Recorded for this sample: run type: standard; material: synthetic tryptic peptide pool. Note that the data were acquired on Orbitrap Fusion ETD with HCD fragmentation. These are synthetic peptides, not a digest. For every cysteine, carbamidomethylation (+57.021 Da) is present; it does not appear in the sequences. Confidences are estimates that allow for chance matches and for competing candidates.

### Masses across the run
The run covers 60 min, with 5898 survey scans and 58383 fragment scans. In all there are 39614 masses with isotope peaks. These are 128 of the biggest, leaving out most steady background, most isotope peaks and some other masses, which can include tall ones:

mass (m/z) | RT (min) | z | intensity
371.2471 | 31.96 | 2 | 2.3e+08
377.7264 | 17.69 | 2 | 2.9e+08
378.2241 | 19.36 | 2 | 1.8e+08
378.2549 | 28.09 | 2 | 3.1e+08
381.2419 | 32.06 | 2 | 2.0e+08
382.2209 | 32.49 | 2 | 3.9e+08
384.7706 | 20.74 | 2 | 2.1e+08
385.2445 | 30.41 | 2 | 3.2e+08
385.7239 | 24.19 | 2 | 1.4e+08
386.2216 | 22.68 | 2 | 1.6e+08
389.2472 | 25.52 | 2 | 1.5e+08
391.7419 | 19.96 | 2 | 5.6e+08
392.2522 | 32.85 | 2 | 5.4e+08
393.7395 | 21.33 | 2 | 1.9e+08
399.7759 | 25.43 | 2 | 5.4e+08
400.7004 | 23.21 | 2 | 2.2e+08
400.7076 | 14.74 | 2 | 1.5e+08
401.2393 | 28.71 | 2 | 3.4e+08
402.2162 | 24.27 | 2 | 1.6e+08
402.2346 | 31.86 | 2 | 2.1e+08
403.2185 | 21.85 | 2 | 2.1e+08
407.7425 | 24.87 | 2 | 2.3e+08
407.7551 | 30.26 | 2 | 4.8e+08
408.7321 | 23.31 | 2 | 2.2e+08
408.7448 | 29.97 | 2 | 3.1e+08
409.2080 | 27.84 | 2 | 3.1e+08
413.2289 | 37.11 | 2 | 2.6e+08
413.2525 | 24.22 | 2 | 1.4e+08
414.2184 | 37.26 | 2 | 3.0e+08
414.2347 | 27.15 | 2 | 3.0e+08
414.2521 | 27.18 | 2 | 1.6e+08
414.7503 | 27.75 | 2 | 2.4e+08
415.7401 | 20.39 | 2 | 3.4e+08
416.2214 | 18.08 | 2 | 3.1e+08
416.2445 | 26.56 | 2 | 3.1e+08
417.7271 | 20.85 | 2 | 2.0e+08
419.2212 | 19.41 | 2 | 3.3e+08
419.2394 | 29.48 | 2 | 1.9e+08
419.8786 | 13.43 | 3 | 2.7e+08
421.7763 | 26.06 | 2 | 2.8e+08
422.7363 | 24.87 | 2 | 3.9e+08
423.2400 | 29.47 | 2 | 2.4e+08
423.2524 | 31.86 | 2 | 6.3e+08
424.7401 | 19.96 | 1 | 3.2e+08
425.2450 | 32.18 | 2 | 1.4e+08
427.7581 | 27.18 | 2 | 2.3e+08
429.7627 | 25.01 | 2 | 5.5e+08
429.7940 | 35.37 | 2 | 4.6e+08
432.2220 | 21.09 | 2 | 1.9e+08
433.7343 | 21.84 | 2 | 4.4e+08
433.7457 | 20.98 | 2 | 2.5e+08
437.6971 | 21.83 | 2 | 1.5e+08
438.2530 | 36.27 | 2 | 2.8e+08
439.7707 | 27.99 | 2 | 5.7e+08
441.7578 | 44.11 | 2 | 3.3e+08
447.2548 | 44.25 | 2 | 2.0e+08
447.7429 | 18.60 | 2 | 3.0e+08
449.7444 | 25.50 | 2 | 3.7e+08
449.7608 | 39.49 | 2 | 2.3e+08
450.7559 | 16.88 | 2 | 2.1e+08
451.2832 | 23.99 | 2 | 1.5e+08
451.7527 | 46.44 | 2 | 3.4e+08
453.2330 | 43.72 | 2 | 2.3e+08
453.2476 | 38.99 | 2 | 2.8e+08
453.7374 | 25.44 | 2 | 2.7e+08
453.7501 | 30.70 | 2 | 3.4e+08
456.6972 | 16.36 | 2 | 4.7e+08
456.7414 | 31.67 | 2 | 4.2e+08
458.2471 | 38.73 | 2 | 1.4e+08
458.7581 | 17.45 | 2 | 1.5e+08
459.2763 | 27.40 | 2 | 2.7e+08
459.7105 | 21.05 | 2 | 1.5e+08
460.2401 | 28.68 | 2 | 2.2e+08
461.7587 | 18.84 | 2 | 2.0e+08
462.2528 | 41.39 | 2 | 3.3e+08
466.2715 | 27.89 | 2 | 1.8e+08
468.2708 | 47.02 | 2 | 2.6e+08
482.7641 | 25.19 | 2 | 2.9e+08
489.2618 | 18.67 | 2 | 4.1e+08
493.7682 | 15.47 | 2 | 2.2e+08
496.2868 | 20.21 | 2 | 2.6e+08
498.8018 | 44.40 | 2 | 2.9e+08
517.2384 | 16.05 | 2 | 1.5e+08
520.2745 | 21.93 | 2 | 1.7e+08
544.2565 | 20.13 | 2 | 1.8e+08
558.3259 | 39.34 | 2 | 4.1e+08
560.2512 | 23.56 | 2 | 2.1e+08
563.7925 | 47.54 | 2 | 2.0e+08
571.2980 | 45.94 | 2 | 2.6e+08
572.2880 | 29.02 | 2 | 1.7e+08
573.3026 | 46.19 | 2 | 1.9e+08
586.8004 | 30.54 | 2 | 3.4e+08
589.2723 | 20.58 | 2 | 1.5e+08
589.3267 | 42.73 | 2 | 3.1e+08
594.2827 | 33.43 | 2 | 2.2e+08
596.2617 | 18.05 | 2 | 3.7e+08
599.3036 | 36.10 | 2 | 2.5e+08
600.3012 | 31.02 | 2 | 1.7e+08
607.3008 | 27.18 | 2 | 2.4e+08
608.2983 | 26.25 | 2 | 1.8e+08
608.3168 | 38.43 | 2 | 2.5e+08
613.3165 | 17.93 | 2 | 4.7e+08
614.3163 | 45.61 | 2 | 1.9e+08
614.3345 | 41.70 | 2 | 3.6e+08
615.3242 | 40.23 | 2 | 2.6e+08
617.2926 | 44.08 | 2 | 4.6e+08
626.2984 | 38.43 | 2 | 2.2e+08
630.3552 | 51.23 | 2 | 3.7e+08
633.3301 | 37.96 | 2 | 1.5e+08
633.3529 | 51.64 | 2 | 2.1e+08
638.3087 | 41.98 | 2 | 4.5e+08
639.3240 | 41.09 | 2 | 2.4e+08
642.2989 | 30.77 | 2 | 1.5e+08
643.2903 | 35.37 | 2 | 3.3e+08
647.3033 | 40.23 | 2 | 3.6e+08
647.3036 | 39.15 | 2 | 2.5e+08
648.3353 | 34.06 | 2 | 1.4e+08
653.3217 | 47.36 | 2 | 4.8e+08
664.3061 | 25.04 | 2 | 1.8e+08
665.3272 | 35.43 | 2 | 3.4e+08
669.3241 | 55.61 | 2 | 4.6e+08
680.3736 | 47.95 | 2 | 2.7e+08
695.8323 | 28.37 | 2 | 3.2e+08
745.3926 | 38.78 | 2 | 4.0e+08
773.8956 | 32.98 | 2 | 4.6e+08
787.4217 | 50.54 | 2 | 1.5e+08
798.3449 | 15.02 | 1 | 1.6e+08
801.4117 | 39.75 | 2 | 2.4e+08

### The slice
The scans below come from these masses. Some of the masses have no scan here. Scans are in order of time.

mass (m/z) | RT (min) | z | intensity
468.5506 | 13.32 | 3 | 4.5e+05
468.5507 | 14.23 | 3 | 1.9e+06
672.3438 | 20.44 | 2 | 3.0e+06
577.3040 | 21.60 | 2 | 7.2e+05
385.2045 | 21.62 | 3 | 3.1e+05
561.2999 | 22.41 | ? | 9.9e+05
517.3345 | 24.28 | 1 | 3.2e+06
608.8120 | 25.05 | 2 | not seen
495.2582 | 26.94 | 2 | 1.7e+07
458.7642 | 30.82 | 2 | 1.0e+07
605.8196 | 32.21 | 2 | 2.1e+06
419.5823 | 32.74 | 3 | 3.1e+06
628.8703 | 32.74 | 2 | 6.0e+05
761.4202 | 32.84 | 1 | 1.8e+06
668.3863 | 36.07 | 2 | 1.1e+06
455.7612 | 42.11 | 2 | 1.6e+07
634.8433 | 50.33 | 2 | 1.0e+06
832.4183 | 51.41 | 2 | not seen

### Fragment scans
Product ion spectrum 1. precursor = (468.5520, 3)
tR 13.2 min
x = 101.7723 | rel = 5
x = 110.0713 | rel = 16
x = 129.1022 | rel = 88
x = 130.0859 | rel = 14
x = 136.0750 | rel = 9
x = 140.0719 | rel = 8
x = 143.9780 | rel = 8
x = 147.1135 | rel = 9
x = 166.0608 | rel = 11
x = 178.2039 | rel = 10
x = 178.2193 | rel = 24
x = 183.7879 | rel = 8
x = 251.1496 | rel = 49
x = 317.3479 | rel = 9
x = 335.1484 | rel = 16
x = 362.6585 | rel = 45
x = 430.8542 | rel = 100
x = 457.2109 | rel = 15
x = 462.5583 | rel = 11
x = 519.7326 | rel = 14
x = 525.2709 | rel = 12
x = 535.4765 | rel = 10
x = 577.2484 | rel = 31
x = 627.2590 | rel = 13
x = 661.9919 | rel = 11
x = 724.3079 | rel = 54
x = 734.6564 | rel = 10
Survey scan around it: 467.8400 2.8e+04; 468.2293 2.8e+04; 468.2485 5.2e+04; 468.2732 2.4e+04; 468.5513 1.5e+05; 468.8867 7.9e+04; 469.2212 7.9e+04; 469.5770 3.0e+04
ID: LHN(deam)GEKPYECR
Posterior probability: 90%
Marked peaks:
110.0713 → H immonium
136.0750 → Y immonium
251.1496 → b2
335.1484 → y2
362.6585 → y5²⁺
430.8542 → y10³⁺
519.7326 → y8²⁺
577.2484 → y9²⁺
627.2590 → y4
724.3079 → y5

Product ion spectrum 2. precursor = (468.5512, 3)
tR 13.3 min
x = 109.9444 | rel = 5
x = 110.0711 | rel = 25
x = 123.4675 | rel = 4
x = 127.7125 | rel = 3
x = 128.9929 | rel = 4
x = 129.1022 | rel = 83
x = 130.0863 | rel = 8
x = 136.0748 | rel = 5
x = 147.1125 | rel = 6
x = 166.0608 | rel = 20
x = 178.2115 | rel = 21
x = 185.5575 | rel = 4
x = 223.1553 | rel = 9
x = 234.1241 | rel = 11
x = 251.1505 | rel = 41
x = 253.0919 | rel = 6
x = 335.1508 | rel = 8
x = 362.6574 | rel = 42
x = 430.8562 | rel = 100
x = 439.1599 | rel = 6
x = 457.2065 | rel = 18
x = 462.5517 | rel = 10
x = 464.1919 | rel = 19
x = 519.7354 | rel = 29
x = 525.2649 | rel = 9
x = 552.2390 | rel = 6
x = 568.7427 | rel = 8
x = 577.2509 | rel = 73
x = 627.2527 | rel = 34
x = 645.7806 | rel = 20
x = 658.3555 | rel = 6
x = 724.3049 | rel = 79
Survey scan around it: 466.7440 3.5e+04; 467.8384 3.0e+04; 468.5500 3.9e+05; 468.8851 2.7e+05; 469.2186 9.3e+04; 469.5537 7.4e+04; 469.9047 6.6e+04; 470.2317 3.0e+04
Same precursor as scan 1 and at about the same time. The peaks in common include that scan's b2, y2, y4, y5, y5²⁺, y8²⁺, y9²⁺ and y10³⁺.
ID: LHN(deam)GEKPYECR
Posterior probability: 99%
Marked peaks:
110.0711 → H immonium
136.0748 → Y immonium
223.1553 → a2
251.1505 → b2
253.0919 → int HN(deam)
335.1508 → y2
362.6574 → y5²⁺
430.8562 → y10³⁺
439.1599 → int HN(deam)GE
462.5517 → precursor-H2O³⁺
464.1919 → y3
519.7354 → y8²⁺
552.2390 → b5
568.7427 → y9-NH3²⁺
577.2509 → y9²⁺
627.2527 → y4
645.7806 → y10²⁺
724.3049 → y5

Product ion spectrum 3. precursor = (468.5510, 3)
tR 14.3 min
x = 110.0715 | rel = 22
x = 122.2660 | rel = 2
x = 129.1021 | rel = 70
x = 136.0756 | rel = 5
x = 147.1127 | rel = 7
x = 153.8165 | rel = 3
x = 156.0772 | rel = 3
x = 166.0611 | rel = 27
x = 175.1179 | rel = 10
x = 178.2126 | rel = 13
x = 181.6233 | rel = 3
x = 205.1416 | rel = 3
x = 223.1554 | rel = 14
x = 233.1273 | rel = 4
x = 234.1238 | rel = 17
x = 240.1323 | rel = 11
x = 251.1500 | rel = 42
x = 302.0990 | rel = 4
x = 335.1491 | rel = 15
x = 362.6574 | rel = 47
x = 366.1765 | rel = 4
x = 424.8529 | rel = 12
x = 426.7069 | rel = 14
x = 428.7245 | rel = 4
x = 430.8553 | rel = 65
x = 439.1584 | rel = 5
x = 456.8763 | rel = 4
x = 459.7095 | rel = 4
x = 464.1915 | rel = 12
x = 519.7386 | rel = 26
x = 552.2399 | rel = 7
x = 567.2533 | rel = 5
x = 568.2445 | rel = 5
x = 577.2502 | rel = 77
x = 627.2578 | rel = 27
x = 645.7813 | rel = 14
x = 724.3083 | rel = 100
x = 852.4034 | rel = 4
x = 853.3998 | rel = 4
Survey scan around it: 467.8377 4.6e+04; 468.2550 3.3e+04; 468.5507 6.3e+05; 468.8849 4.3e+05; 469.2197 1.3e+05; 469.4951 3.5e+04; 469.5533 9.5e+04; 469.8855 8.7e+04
Same precursor as scan 2. Shared peaks include scan 2's y3, y4, y5, y5²⁺, y8²⁺, y9²⁺, y10²⁺ and y10³⁺.
ID: LHN(deam)GEKPYECR
Posterior probability: 99%
Marked peaks:
110.0715 → H immonium
136.0756 → Y immonium
175.1179 → y1
223.1554 → a2
251.1500 → b2
302.0990 → int N(deam)GE
335.1491 → y2
362.6574 → y5²⁺
366.1765 → b3
426.7069 → y6²⁺
430.8553 → y10³⁺
439.1584 → int HN(deam)GE
464.1915 → y3
519.7386 → y8²⁺
552.2399 → b5
568.2445 → y9-H2O²⁺
577.2502 → y9²⁺
627.2578 → y4
645.7813 → y10²⁺
724.3083 → y5
852.4034 → y6
853.3998 → y6 isotope

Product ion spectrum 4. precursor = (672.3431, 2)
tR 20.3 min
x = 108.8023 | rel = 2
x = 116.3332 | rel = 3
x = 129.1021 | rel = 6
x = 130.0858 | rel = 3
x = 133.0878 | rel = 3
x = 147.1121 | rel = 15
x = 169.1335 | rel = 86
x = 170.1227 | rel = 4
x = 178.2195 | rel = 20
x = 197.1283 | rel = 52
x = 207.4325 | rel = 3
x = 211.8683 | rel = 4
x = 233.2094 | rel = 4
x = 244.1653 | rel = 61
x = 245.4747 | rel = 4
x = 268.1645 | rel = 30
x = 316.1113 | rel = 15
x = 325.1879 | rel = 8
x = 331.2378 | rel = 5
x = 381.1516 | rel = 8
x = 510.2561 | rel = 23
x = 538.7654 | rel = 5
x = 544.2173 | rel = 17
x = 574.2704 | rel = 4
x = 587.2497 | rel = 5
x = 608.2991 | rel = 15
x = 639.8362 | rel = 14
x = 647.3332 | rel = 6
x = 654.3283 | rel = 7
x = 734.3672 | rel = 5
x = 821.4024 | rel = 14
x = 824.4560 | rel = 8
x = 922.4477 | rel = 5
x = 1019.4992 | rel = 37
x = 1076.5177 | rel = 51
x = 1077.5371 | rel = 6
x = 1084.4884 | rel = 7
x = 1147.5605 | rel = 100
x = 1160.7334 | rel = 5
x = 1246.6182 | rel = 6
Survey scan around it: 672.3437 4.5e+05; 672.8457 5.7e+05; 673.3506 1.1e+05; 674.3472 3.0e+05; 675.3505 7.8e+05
ID: PVAGPTSSSNDALK
Posterior probability: 99%
Marked peaks:
129.1021 → y1-H2O
130.0858 → y1-NH3
147.1121 → y1
169.1335 → a2
197.1283 → b2
268.1645 → b3
325.1879 → b4
331.2378 → y3
510.2561 → y10²⁺
538.7654 → y11²⁺
647.3332 → y6
734.3672 → y7
821.4024 → y8
922.4477 → y9
1019.4992 → y10
1076.5177 → y11
1084.4884 → b12
1147.5605 → y12
1246.6182 → y13

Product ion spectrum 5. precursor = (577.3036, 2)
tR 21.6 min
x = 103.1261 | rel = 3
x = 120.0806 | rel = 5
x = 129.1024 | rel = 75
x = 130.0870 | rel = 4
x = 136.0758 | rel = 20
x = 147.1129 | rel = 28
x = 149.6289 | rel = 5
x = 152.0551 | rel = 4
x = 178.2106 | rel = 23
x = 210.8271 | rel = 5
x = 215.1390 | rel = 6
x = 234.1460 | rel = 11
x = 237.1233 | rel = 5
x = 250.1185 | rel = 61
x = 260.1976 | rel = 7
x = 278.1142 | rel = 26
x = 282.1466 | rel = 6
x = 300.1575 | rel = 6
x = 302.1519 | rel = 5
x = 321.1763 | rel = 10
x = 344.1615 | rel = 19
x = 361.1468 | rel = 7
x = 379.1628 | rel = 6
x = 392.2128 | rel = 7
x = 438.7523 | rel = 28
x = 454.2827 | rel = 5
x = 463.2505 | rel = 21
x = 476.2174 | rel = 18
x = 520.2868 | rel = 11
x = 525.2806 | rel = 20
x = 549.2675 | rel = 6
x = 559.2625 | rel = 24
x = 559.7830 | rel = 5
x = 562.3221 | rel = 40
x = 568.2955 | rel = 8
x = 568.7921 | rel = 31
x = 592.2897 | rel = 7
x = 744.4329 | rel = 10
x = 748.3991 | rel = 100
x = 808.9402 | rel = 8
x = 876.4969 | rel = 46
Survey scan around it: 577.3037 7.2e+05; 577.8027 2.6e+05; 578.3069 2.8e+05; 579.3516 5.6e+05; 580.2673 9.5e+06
ID: NYKWVAASSK
Posterior probability: 99%
Marked peaks:
129.1024 → y1-H2O
130.0870 → y1-NH3
136.0758 → Y immonium
147.1129 → y1
234.1460 → y2
250.1185 → a2
278.1142 → b2
321.1763 → y3
392.2128 → y4
438.7523 → y8²⁺
463.2505 → y5
520.2868 → y9²⁺
562.3221 → y6
568.2955 → precursor-H2O²⁺
568.7921 → precursor-NH3²⁺
592.2897 → b4
748.3991 → y7
876.4969 → y8

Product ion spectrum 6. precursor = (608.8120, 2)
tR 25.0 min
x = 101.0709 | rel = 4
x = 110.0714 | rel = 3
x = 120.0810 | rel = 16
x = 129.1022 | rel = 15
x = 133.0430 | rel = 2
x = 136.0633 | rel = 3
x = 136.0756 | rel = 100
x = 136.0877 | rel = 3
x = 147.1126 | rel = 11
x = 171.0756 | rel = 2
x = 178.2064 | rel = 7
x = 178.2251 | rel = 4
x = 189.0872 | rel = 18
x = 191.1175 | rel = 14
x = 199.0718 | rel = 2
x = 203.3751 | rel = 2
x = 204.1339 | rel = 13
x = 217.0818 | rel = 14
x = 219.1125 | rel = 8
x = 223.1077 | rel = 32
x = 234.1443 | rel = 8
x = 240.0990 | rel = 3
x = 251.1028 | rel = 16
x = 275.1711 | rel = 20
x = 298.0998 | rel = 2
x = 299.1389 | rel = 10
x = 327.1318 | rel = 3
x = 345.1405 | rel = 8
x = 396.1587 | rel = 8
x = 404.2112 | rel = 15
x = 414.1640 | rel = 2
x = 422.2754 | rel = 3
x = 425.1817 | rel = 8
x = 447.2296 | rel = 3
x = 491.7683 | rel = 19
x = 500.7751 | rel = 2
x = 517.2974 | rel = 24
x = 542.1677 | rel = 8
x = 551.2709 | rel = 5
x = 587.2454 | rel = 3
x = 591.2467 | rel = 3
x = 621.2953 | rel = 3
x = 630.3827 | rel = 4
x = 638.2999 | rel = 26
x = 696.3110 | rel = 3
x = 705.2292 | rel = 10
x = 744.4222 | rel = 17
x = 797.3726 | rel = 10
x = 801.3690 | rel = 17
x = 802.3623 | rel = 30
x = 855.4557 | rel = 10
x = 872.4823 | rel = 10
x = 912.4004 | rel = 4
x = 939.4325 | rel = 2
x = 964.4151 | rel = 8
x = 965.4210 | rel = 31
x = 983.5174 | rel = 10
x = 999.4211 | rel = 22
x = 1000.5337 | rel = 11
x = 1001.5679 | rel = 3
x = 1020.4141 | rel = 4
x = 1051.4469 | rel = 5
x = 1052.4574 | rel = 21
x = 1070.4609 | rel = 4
ID: SEQQNILEAGK
Posterior probability: 99%
Marked peaks:
101.0709 → Q immonium
129.1022 → y1-H2O
147.1126 → y1
189.0872 → a2
199.0718 → b2-H2O
204.1339 → y2
217.0818 → b2
275.1711 → y3
327.1318 → b3-H2O
345.1405 → b3
404.2112 → y4
491.7683 → y9-H2O²⁺
500.7751 → y9²⁺
517.2974 → y5
587.2454 → b5
630.3827 → y6
744.4222 → y7
855.4557 → y8-NH3
872.4823 → y8
983.5174 → y9-NH3
1000.5337 → y9

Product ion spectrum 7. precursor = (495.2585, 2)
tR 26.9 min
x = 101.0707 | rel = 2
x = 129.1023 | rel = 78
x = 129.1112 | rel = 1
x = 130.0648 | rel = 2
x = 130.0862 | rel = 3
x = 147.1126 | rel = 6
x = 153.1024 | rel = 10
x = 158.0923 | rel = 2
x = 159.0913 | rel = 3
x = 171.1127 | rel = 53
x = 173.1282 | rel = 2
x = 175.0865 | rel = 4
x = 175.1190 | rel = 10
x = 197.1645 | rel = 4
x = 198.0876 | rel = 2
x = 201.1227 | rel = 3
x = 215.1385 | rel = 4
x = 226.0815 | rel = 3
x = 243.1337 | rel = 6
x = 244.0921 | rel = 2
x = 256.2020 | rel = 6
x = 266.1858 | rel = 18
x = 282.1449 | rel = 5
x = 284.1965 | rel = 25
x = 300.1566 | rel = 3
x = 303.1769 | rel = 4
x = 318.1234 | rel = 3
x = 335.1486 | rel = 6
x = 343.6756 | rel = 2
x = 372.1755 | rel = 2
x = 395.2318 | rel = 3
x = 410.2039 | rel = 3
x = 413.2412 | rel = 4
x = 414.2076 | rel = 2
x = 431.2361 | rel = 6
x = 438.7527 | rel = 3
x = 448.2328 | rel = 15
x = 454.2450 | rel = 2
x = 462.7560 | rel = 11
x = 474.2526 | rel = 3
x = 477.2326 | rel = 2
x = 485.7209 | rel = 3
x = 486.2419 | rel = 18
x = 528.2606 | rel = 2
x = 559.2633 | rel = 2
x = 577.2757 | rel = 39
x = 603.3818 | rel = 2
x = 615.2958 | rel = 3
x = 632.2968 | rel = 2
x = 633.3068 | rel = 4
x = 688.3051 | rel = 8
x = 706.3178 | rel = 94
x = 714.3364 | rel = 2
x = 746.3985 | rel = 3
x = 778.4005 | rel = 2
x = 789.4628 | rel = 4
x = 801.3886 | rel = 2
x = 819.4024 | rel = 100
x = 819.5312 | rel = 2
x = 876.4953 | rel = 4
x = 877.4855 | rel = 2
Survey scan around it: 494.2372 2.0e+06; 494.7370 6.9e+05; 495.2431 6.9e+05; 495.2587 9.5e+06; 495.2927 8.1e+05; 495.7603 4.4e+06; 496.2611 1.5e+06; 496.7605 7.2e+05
ID: (ac)-KIEELCR
Posterior probability: 90%
Marked peaks:
158.0923 → y1-NH3
171.1127 → b1
175.1190 → y1
215.1385 → int IE-CO
243.1337 → int IE
256.2020 → a2
266.1858 → b2-H2O
284.1965 → b2
318.1234 → y2-NH3
335.1486 → y2
372.1755 → int IEE
395.2318 → b3-H2O
410.2039 → y6²⁺
413.2412 → b3
448.2328 → y3
559.2633 → y4-H2O
577.2757 → y4
688.3051 → y5-H2O
706.3178 → y5
801.3886 → y6-H2O
819.4024 → y6

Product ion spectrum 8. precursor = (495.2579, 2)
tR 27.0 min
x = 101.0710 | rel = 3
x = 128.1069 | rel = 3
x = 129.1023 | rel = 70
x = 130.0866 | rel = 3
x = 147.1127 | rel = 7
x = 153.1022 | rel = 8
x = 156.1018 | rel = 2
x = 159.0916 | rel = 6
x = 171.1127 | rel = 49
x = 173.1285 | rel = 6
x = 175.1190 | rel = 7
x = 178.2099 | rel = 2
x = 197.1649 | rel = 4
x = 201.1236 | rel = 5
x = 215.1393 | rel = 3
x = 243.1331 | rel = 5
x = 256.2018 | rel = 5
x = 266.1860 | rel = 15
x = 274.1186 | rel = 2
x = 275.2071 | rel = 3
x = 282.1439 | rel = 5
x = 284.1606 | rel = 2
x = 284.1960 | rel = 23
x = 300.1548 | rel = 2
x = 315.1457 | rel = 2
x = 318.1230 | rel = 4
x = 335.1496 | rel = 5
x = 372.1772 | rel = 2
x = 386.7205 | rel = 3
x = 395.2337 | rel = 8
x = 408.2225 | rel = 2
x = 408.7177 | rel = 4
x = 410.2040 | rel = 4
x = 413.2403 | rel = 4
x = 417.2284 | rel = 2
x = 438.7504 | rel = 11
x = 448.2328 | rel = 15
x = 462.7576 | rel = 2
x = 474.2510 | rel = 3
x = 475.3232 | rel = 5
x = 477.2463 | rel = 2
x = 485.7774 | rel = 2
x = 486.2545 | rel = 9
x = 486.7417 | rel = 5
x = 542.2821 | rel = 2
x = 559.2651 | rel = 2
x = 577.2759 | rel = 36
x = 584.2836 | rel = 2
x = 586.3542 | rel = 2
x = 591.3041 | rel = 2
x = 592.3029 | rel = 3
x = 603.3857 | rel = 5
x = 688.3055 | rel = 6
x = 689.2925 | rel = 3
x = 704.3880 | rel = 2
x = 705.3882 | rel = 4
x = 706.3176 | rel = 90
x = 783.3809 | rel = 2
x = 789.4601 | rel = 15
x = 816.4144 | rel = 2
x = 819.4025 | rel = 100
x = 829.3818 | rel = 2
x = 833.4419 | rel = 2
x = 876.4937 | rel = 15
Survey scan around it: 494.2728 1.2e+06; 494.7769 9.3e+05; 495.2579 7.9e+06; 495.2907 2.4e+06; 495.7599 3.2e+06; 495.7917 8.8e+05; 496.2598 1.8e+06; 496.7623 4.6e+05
Same precursor as scan 7 and at about the same time. Shared peaks include scan 7's b3, y1, y2, y3, y4, y5, y6 and y6²⁺.
ID: (ac)-KIEELCR
Posterior probability: 90%
Marked peaks:
171.1127 → b1
175.1190 → y1
215.1393 → int IE-CO
243.1331 → int IE
256.2018 → a2
266.1860 → b2-H2O
284.1960 → b2
318.1230 → y2-NH3
335.1496 → y2
372.1772 → int IEE
410.2040 → y6²⁺
413.2403 → b3
448.2328 → y3
486.2545 → precursor-H2O²⁺
486.7417 → precursor-NH3²⁺
542.2821 → b4
559.2651 → y4-H2O
577.2759 → y4
688.3055 → y5-H2O
689.2925 → y5-NH3
706.3176 → y5
819.4025 → y6

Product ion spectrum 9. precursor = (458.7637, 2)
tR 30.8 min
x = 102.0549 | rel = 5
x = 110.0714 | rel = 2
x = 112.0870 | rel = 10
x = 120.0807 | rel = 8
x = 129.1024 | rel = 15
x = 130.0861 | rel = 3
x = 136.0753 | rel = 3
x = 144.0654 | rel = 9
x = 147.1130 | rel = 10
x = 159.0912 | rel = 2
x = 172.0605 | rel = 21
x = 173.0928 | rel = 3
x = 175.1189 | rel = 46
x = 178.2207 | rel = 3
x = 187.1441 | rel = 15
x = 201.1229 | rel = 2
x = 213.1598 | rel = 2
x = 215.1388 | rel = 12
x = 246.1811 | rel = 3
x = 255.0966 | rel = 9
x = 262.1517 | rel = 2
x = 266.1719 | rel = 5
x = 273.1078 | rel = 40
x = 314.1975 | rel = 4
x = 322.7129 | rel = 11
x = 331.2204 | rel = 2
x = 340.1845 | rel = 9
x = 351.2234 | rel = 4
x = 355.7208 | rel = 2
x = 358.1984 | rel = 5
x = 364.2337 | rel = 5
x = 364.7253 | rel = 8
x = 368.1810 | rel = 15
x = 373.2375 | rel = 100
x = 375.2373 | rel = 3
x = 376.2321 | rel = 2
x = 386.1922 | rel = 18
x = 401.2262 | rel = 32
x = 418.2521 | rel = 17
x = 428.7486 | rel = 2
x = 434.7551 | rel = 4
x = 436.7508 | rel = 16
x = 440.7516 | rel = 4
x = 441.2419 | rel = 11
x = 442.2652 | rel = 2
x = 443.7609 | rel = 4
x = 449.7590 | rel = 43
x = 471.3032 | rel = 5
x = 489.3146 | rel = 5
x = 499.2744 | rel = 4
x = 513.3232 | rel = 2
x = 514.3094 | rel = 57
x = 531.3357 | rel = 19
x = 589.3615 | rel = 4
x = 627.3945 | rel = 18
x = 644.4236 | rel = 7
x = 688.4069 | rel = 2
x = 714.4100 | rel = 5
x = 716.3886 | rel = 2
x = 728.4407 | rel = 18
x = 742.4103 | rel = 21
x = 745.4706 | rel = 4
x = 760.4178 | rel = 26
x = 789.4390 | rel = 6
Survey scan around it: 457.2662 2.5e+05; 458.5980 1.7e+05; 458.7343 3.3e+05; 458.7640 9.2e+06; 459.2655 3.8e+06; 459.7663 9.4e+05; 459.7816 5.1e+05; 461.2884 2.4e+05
ID: (ac)-ETLLSRR
Posterior probability: 90%
Marked peaks:
102.0549 → E immonium
112.0870 → R-NH3 immonium
144.0654 → a1
172.0605 → b1
175.1189 → y1
187.1441 → int TL-CO
201.1229 → int LS
215.1388 → int TL
255.0966 → b2-H2O
266.1719 → y4²⁺
273.1078 → b2
314.1975 → y2-NH3
322.7129 → y5²⁺
331.2204 → y2
358.1984 → a3
364.2337 → y6-H2O²⁺
364.7253 → y6-NH3²⁺
368.1810 → b3-H2O
373.2375 → y6²⁺
386.1922 → b3
401.2262 → y3-NH3
418.2521 → y3
449.7590 → precursor-H2O²⁺
499.2744 → b4
513.3232 → y4-H2O
514.3094 → y4-NH3
531.3357 → y4
627.3945 → y5-NH3
644.4236 → y5
714.4100 → a6
728.4407 → y6-NH3
742.4103 → b6
745.4706 → y6

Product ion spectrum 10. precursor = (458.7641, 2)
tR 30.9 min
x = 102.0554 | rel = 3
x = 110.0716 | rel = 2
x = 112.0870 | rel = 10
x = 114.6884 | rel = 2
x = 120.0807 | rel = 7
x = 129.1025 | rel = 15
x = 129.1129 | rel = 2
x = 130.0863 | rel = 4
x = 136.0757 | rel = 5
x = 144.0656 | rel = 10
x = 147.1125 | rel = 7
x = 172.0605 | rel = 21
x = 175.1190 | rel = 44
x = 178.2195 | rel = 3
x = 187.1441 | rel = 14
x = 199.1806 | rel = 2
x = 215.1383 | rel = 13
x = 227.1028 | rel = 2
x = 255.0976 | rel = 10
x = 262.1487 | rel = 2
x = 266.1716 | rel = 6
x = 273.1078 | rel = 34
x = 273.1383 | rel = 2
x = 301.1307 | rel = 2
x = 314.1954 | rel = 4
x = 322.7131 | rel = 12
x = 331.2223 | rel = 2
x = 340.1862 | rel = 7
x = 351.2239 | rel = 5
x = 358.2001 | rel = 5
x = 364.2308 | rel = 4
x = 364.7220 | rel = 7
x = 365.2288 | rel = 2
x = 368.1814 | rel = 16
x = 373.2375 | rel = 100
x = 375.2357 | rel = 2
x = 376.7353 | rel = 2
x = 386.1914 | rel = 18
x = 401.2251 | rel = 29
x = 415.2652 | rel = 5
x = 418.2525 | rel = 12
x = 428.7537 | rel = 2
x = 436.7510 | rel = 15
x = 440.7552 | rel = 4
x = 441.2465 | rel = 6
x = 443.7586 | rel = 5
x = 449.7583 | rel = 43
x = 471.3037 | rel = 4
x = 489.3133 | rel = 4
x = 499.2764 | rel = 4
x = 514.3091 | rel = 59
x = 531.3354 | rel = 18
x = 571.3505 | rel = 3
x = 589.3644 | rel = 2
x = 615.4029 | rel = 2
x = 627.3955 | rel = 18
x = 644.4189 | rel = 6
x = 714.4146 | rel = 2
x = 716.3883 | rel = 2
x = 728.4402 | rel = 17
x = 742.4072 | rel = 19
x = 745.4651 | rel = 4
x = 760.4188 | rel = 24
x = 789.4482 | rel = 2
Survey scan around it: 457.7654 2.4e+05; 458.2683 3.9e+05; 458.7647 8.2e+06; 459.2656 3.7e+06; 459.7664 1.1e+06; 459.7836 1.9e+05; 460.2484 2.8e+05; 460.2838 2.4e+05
Same precursor as scan 9 and at about the same time. Shared peaks include scan 9's y2, y3, y4, y4²⁺, y5, y5²⁺, y6 and y6²⁺.
ID: (ac)-ETLLSRR
Posterior probability: 90%
Marked peaks:
102.0554 → E immonium
112.0870 → R-NH3 immonium
129.1129 → R immonium
144.0656 → a1
172.0605 → b1
175.1190 → y1
187.1441 → int TL-CO
215.1383 → int TL
255.0976 → b2-H2O
266.1716 → y4²⁺
273.1078 → b2
314.1954 → y2-NH3
322.7131 → y5²⁺
331.2223 → y2
358.2001 → a3
364.2308 → y6-H2O²⁺
364.7220 → y6-NH3²⁺
368.1814 → b3-H2O
373.2375 → y6²⁺
386.1914 → b3
401.2251 → y3-NH3
418.2525 → y3
449.7583 → precursor-H2O²⁺
499.2764 → b4
514.3091 → y4-NH3
531.3354 → y4
627.3955 → y5-NH3
644.4189 → y5
714.4146 → a6
728.4402 → y6-NH3
742.4072 → b6
745.4651 → y6

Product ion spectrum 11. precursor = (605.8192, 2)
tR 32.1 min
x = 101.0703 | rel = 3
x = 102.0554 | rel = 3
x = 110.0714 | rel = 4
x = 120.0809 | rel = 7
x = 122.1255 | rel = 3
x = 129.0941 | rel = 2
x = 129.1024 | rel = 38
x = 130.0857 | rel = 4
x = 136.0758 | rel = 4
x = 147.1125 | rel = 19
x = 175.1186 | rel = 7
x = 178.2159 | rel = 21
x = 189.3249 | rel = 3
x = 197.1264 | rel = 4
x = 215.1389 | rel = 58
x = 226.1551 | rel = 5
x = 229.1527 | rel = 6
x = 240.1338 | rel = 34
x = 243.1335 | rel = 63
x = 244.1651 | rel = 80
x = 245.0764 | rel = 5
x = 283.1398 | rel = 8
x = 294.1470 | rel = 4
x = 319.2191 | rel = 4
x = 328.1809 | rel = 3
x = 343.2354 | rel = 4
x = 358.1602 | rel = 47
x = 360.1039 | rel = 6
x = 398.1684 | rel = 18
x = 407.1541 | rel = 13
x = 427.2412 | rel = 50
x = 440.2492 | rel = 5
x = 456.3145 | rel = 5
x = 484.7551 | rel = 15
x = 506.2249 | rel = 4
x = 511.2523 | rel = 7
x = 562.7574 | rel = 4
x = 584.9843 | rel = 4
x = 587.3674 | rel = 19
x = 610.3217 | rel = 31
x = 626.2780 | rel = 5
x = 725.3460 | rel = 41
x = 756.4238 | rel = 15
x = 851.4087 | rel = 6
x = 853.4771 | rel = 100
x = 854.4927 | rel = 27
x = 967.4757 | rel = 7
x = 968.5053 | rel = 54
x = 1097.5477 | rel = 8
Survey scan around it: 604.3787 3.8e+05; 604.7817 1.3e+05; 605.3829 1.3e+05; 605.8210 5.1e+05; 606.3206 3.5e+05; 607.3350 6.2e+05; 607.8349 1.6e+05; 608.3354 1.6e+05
ID: LEDPGQDLVPK
Posterior probability: 99%
Marked peaks:
101.0703 → Q immonium
102.0554 → E immonium
129.1024 → y1-H2O
130.0857 → y1-NH3
147.1125 → y1
197.1264 → int VP
215.1389 → a2
226.1551 → y2-H2O
243.1335 → b2
244.1651 → y2
245.0764 → int ED
283.1398 → int PGQ
343.2354 → y3
358.1602 → b3
398.1684 → int DPGQ
427.2412 → y8²⁺
456.3145 → y4
484.7551 → y9²⁺
511.2523 → int PGQDL
610.3217 → int PGQDLV
756.4238 → y7
853.4771 → y8
967.4757 → b9
968.5053 → y9
1097.5477 → y10

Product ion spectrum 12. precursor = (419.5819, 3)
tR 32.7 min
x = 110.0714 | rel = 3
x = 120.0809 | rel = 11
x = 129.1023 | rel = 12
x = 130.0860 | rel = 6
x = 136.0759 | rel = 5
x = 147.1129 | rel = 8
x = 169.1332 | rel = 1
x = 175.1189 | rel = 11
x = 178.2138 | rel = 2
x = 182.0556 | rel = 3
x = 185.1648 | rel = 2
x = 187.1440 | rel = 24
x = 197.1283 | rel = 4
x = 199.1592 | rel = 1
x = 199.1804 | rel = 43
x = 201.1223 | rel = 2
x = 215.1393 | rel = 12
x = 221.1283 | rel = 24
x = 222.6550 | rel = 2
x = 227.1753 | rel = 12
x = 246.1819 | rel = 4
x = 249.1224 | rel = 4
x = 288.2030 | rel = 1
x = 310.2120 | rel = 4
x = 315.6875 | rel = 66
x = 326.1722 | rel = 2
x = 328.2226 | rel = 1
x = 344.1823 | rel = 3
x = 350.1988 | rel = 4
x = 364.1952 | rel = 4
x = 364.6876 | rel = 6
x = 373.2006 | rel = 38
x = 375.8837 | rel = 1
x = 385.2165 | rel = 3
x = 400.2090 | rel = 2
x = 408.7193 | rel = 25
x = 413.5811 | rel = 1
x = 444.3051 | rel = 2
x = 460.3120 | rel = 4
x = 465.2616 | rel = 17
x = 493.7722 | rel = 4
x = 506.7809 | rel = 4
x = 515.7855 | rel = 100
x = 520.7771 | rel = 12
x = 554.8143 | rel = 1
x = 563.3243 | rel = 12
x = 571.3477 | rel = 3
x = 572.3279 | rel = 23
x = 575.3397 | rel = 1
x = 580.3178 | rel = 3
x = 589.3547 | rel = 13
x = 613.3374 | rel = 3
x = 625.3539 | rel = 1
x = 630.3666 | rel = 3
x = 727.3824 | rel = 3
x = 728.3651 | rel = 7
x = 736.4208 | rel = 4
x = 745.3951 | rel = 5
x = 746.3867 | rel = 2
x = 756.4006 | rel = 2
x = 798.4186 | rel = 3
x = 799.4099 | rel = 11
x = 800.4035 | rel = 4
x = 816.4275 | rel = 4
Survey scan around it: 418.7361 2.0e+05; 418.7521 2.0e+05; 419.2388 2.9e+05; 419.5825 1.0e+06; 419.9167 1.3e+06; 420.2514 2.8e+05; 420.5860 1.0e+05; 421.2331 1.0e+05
ID: LLTLAN(deam)GERIR
Posterior probability: 99%
Marked peaks:
175.1189 → y1
187.1440 → int LT-CO
197.1283 → int LT-H2O
199.1804 → a2
215.1393 → int LT
222.6550 → y3²⁺
227.1753 → b2
288.2030 → y2
310.2120 → b3-H2O
315.6875 → y5²⁺
328.2226 → b3
364.1952 → y6-H2O²⁺
364.6876 → y6-NH3²⁺
373.2006 → y6²⁺
400.2090 → y7-NH3²⁺
408.7193 → y7²⁺
413.5811 → precursor-H2O³⁺
444.3051 → y3
465.2616 → y8²⁺
506.7809 → y9-H2O²⁺
515.7855 → y9²⁺
563.3243 → y10-H2O²⁺
572.3279 → y10²⁺
613.3374 → y5-NH3
630.3666 → y5
727.3824 → y6-H2O
728.3651 → y6-NH3
745.3951 → y6
798.4186 → y7-H2O
799.4099 → y7-NH3
816.4275 → y7

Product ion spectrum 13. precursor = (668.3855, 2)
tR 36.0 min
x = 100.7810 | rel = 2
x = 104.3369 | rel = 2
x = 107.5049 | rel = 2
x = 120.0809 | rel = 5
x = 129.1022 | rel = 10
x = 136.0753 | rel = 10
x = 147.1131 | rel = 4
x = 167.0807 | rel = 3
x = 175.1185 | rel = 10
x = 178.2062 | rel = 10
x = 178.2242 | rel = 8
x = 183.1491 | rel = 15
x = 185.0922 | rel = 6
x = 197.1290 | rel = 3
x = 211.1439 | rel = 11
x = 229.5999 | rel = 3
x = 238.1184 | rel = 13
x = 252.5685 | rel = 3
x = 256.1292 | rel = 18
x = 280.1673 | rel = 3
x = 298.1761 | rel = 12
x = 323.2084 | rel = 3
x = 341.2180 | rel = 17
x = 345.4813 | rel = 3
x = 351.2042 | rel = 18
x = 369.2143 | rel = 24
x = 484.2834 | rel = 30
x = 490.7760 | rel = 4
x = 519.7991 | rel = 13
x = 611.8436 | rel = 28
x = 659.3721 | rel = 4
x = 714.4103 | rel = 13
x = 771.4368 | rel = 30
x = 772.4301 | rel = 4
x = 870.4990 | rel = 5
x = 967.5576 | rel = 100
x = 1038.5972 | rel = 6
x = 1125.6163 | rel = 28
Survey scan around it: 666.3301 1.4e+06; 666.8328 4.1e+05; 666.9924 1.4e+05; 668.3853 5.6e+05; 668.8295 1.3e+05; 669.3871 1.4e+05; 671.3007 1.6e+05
ID: LPSAPVGPVITER
Posterior probability: 99%
Marked peaks:
167.0807 → int PS-H2O
175.1185 → y1
183.1491 → a2
185.0922 → int PS
197.1290 → int PV
211.1439 → b2
238.1184 → int PSA-H2O
256.1292 → int PSA
280.1673 → b3-H2O
298.1761 → b3
341.2180 → a4
351.2042 → b4-H2O
369.2143 → b4
484.2834 → y9²⁺
519.7991 → y10²⁺
611.8436 → y12²⁺
659.3721 → precursor-H2O²⁺
714.4103 → y6
771.4368 → y7
870.4990 → y8
967.5576 → y9
1038.5972 → y10
1125.6163 → y11

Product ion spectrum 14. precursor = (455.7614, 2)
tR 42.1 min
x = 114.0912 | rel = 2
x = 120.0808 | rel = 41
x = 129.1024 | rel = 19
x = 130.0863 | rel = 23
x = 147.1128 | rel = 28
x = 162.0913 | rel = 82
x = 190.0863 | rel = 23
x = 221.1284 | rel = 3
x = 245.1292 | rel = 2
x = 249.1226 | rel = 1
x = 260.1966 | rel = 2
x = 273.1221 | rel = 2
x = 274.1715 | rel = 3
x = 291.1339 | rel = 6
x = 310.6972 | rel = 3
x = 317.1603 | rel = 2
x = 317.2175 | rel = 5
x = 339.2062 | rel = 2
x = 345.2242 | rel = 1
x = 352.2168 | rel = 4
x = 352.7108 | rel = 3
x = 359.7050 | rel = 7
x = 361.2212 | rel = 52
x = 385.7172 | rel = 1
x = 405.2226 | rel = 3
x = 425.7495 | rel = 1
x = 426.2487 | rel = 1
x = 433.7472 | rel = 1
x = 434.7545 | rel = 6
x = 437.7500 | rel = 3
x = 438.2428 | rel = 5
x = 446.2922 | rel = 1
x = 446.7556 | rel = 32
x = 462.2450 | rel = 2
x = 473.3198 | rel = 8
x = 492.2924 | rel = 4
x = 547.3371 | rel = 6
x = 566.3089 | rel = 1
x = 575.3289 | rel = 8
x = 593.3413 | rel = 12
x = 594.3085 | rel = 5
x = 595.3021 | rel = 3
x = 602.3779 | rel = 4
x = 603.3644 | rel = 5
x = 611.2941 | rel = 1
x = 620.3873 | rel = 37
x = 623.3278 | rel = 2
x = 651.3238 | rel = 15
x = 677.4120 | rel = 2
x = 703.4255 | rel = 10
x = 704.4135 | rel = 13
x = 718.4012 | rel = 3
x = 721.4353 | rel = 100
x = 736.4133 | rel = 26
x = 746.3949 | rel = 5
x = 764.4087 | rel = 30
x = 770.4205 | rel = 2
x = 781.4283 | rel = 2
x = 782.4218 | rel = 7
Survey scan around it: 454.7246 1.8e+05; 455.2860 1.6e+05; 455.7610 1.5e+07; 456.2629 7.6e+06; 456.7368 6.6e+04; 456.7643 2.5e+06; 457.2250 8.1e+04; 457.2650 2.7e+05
ID: (ac)-FTFRGLK
Posterior probability: 85%
Lower-ranked matches: something else 15%
Marked peaks:
120.0808 → F immonium
129.1024 → y1-H2O
130.0863 → y1-NH3
147.1128 → y1
162.0913 → a1
190.0863 → b1
221.1284 → int TF-CO
249.1226 → int TF
260.1966 → y2
273.1221 → b2-H2O
291.1339 → b2
310.6972 → y5²⁺
317.1603 → b5-H2O²⁺
317.2175 → y3
352.2168 → y6-H2O²⁺
352.7108 → y6-NH3²⁺
361.2212 → y6²⁺
405.2226 → int TFR
446.7556 → precursor-H2O²⁺
462.2450 → int TFRG
473.3198 → y4
566.3089 → a4
594.3085 → b4
603.3644 → y5-NH3
620.3873 → y5
623.3278 → a5
651.3238 → b5
703.4255 → y6-H2O
704.4135 → y6-NH3
721.4353 → y6
736.4133 → a6
746.3949 → b6-H2O
764.4087 → b6

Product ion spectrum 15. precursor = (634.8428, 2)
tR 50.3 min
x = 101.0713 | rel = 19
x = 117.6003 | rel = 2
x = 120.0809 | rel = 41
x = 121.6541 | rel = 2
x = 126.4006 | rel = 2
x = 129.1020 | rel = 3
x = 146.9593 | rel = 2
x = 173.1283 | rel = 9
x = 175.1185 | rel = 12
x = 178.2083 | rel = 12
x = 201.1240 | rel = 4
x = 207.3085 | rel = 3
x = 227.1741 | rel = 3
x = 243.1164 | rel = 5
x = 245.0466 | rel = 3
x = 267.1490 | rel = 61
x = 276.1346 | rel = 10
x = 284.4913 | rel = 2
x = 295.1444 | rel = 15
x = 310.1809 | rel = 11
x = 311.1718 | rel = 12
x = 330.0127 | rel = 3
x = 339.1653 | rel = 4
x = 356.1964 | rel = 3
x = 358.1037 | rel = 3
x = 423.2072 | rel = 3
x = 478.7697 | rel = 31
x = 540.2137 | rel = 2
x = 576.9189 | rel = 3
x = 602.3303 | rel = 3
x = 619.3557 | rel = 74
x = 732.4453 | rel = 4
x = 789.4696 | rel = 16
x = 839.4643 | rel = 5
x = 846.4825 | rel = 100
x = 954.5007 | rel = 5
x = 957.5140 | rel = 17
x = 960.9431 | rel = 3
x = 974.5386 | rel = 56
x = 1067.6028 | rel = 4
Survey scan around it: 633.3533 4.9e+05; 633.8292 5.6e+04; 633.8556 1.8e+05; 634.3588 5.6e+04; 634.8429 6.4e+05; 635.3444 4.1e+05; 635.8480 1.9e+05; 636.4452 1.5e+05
ID: FFQGGLPSFLR
Posterior probability: 99%
Marked peaks:
101.0713 → Q immonium
120.0809 → F immonium
175.1185 → y1
267.1490 → a2
276.1346 → int FQ
295.1444 → b2
310.1809 → y5²⁺
423.2072 → b3
478.7697 → y9-H2O²⁺
602.3303 → y5-NH3
619.3557 → y5
732.4453 → y6
789.4696 → y7
846.4825 → y8
957.5140 → y9-NH3
974.5386 → y9

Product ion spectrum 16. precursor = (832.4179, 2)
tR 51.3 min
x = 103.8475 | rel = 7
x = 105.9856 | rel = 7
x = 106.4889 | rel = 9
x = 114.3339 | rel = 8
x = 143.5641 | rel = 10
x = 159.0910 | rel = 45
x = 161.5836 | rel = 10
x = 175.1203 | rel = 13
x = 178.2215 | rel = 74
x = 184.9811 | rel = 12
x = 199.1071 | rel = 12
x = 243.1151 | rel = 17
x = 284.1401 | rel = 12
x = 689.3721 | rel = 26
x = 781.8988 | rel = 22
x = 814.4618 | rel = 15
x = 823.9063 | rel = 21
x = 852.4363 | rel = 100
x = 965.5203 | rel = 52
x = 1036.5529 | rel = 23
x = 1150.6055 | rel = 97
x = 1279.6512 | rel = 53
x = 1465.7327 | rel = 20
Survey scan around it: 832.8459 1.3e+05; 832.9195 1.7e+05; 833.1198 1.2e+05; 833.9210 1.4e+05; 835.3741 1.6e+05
ID: TPWENAIYCLAVAR
Posterior probability: 99%
Marked peaks:
159.0910 → W immonium
175.1203 → y1
199.1071 → b2
284.1401 → int PW
689.3721 → y6
781.8988 → y13²⁺
823.9063 → precursor-NH3²⁺
852.4363 → y7
965.5203 → y8
1036.5529 → y9
1150.6055 → y10
1279.6512 → y11
1465.7327 → y12

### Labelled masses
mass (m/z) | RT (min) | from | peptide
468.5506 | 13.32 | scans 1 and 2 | LHN(deam)GEKPYECR
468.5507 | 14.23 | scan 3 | LHN(deam)GEKPYECR
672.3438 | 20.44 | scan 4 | PVAGPTSSSNDALK
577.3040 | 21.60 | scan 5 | NYKWVAASSK
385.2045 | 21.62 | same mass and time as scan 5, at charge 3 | NYKWVAASSK
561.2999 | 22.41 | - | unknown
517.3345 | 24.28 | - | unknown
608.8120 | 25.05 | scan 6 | SEQQNILEAGK
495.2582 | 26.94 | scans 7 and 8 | (ac)-KIEELCR
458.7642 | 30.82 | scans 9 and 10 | (ac)-ETLLSRR
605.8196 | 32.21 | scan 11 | LEDPGQDLVPK
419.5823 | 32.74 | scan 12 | LLTLAN(deam)GERIR
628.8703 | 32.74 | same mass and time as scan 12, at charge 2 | LLTLAN(deam)GERIR
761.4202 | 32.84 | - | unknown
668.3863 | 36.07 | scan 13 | LPSAPVGPVITER
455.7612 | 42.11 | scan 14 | (ac)-FTFRGLK
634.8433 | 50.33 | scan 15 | FFQGGLPSFLR
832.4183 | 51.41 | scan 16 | TPWENAIYCLAVAR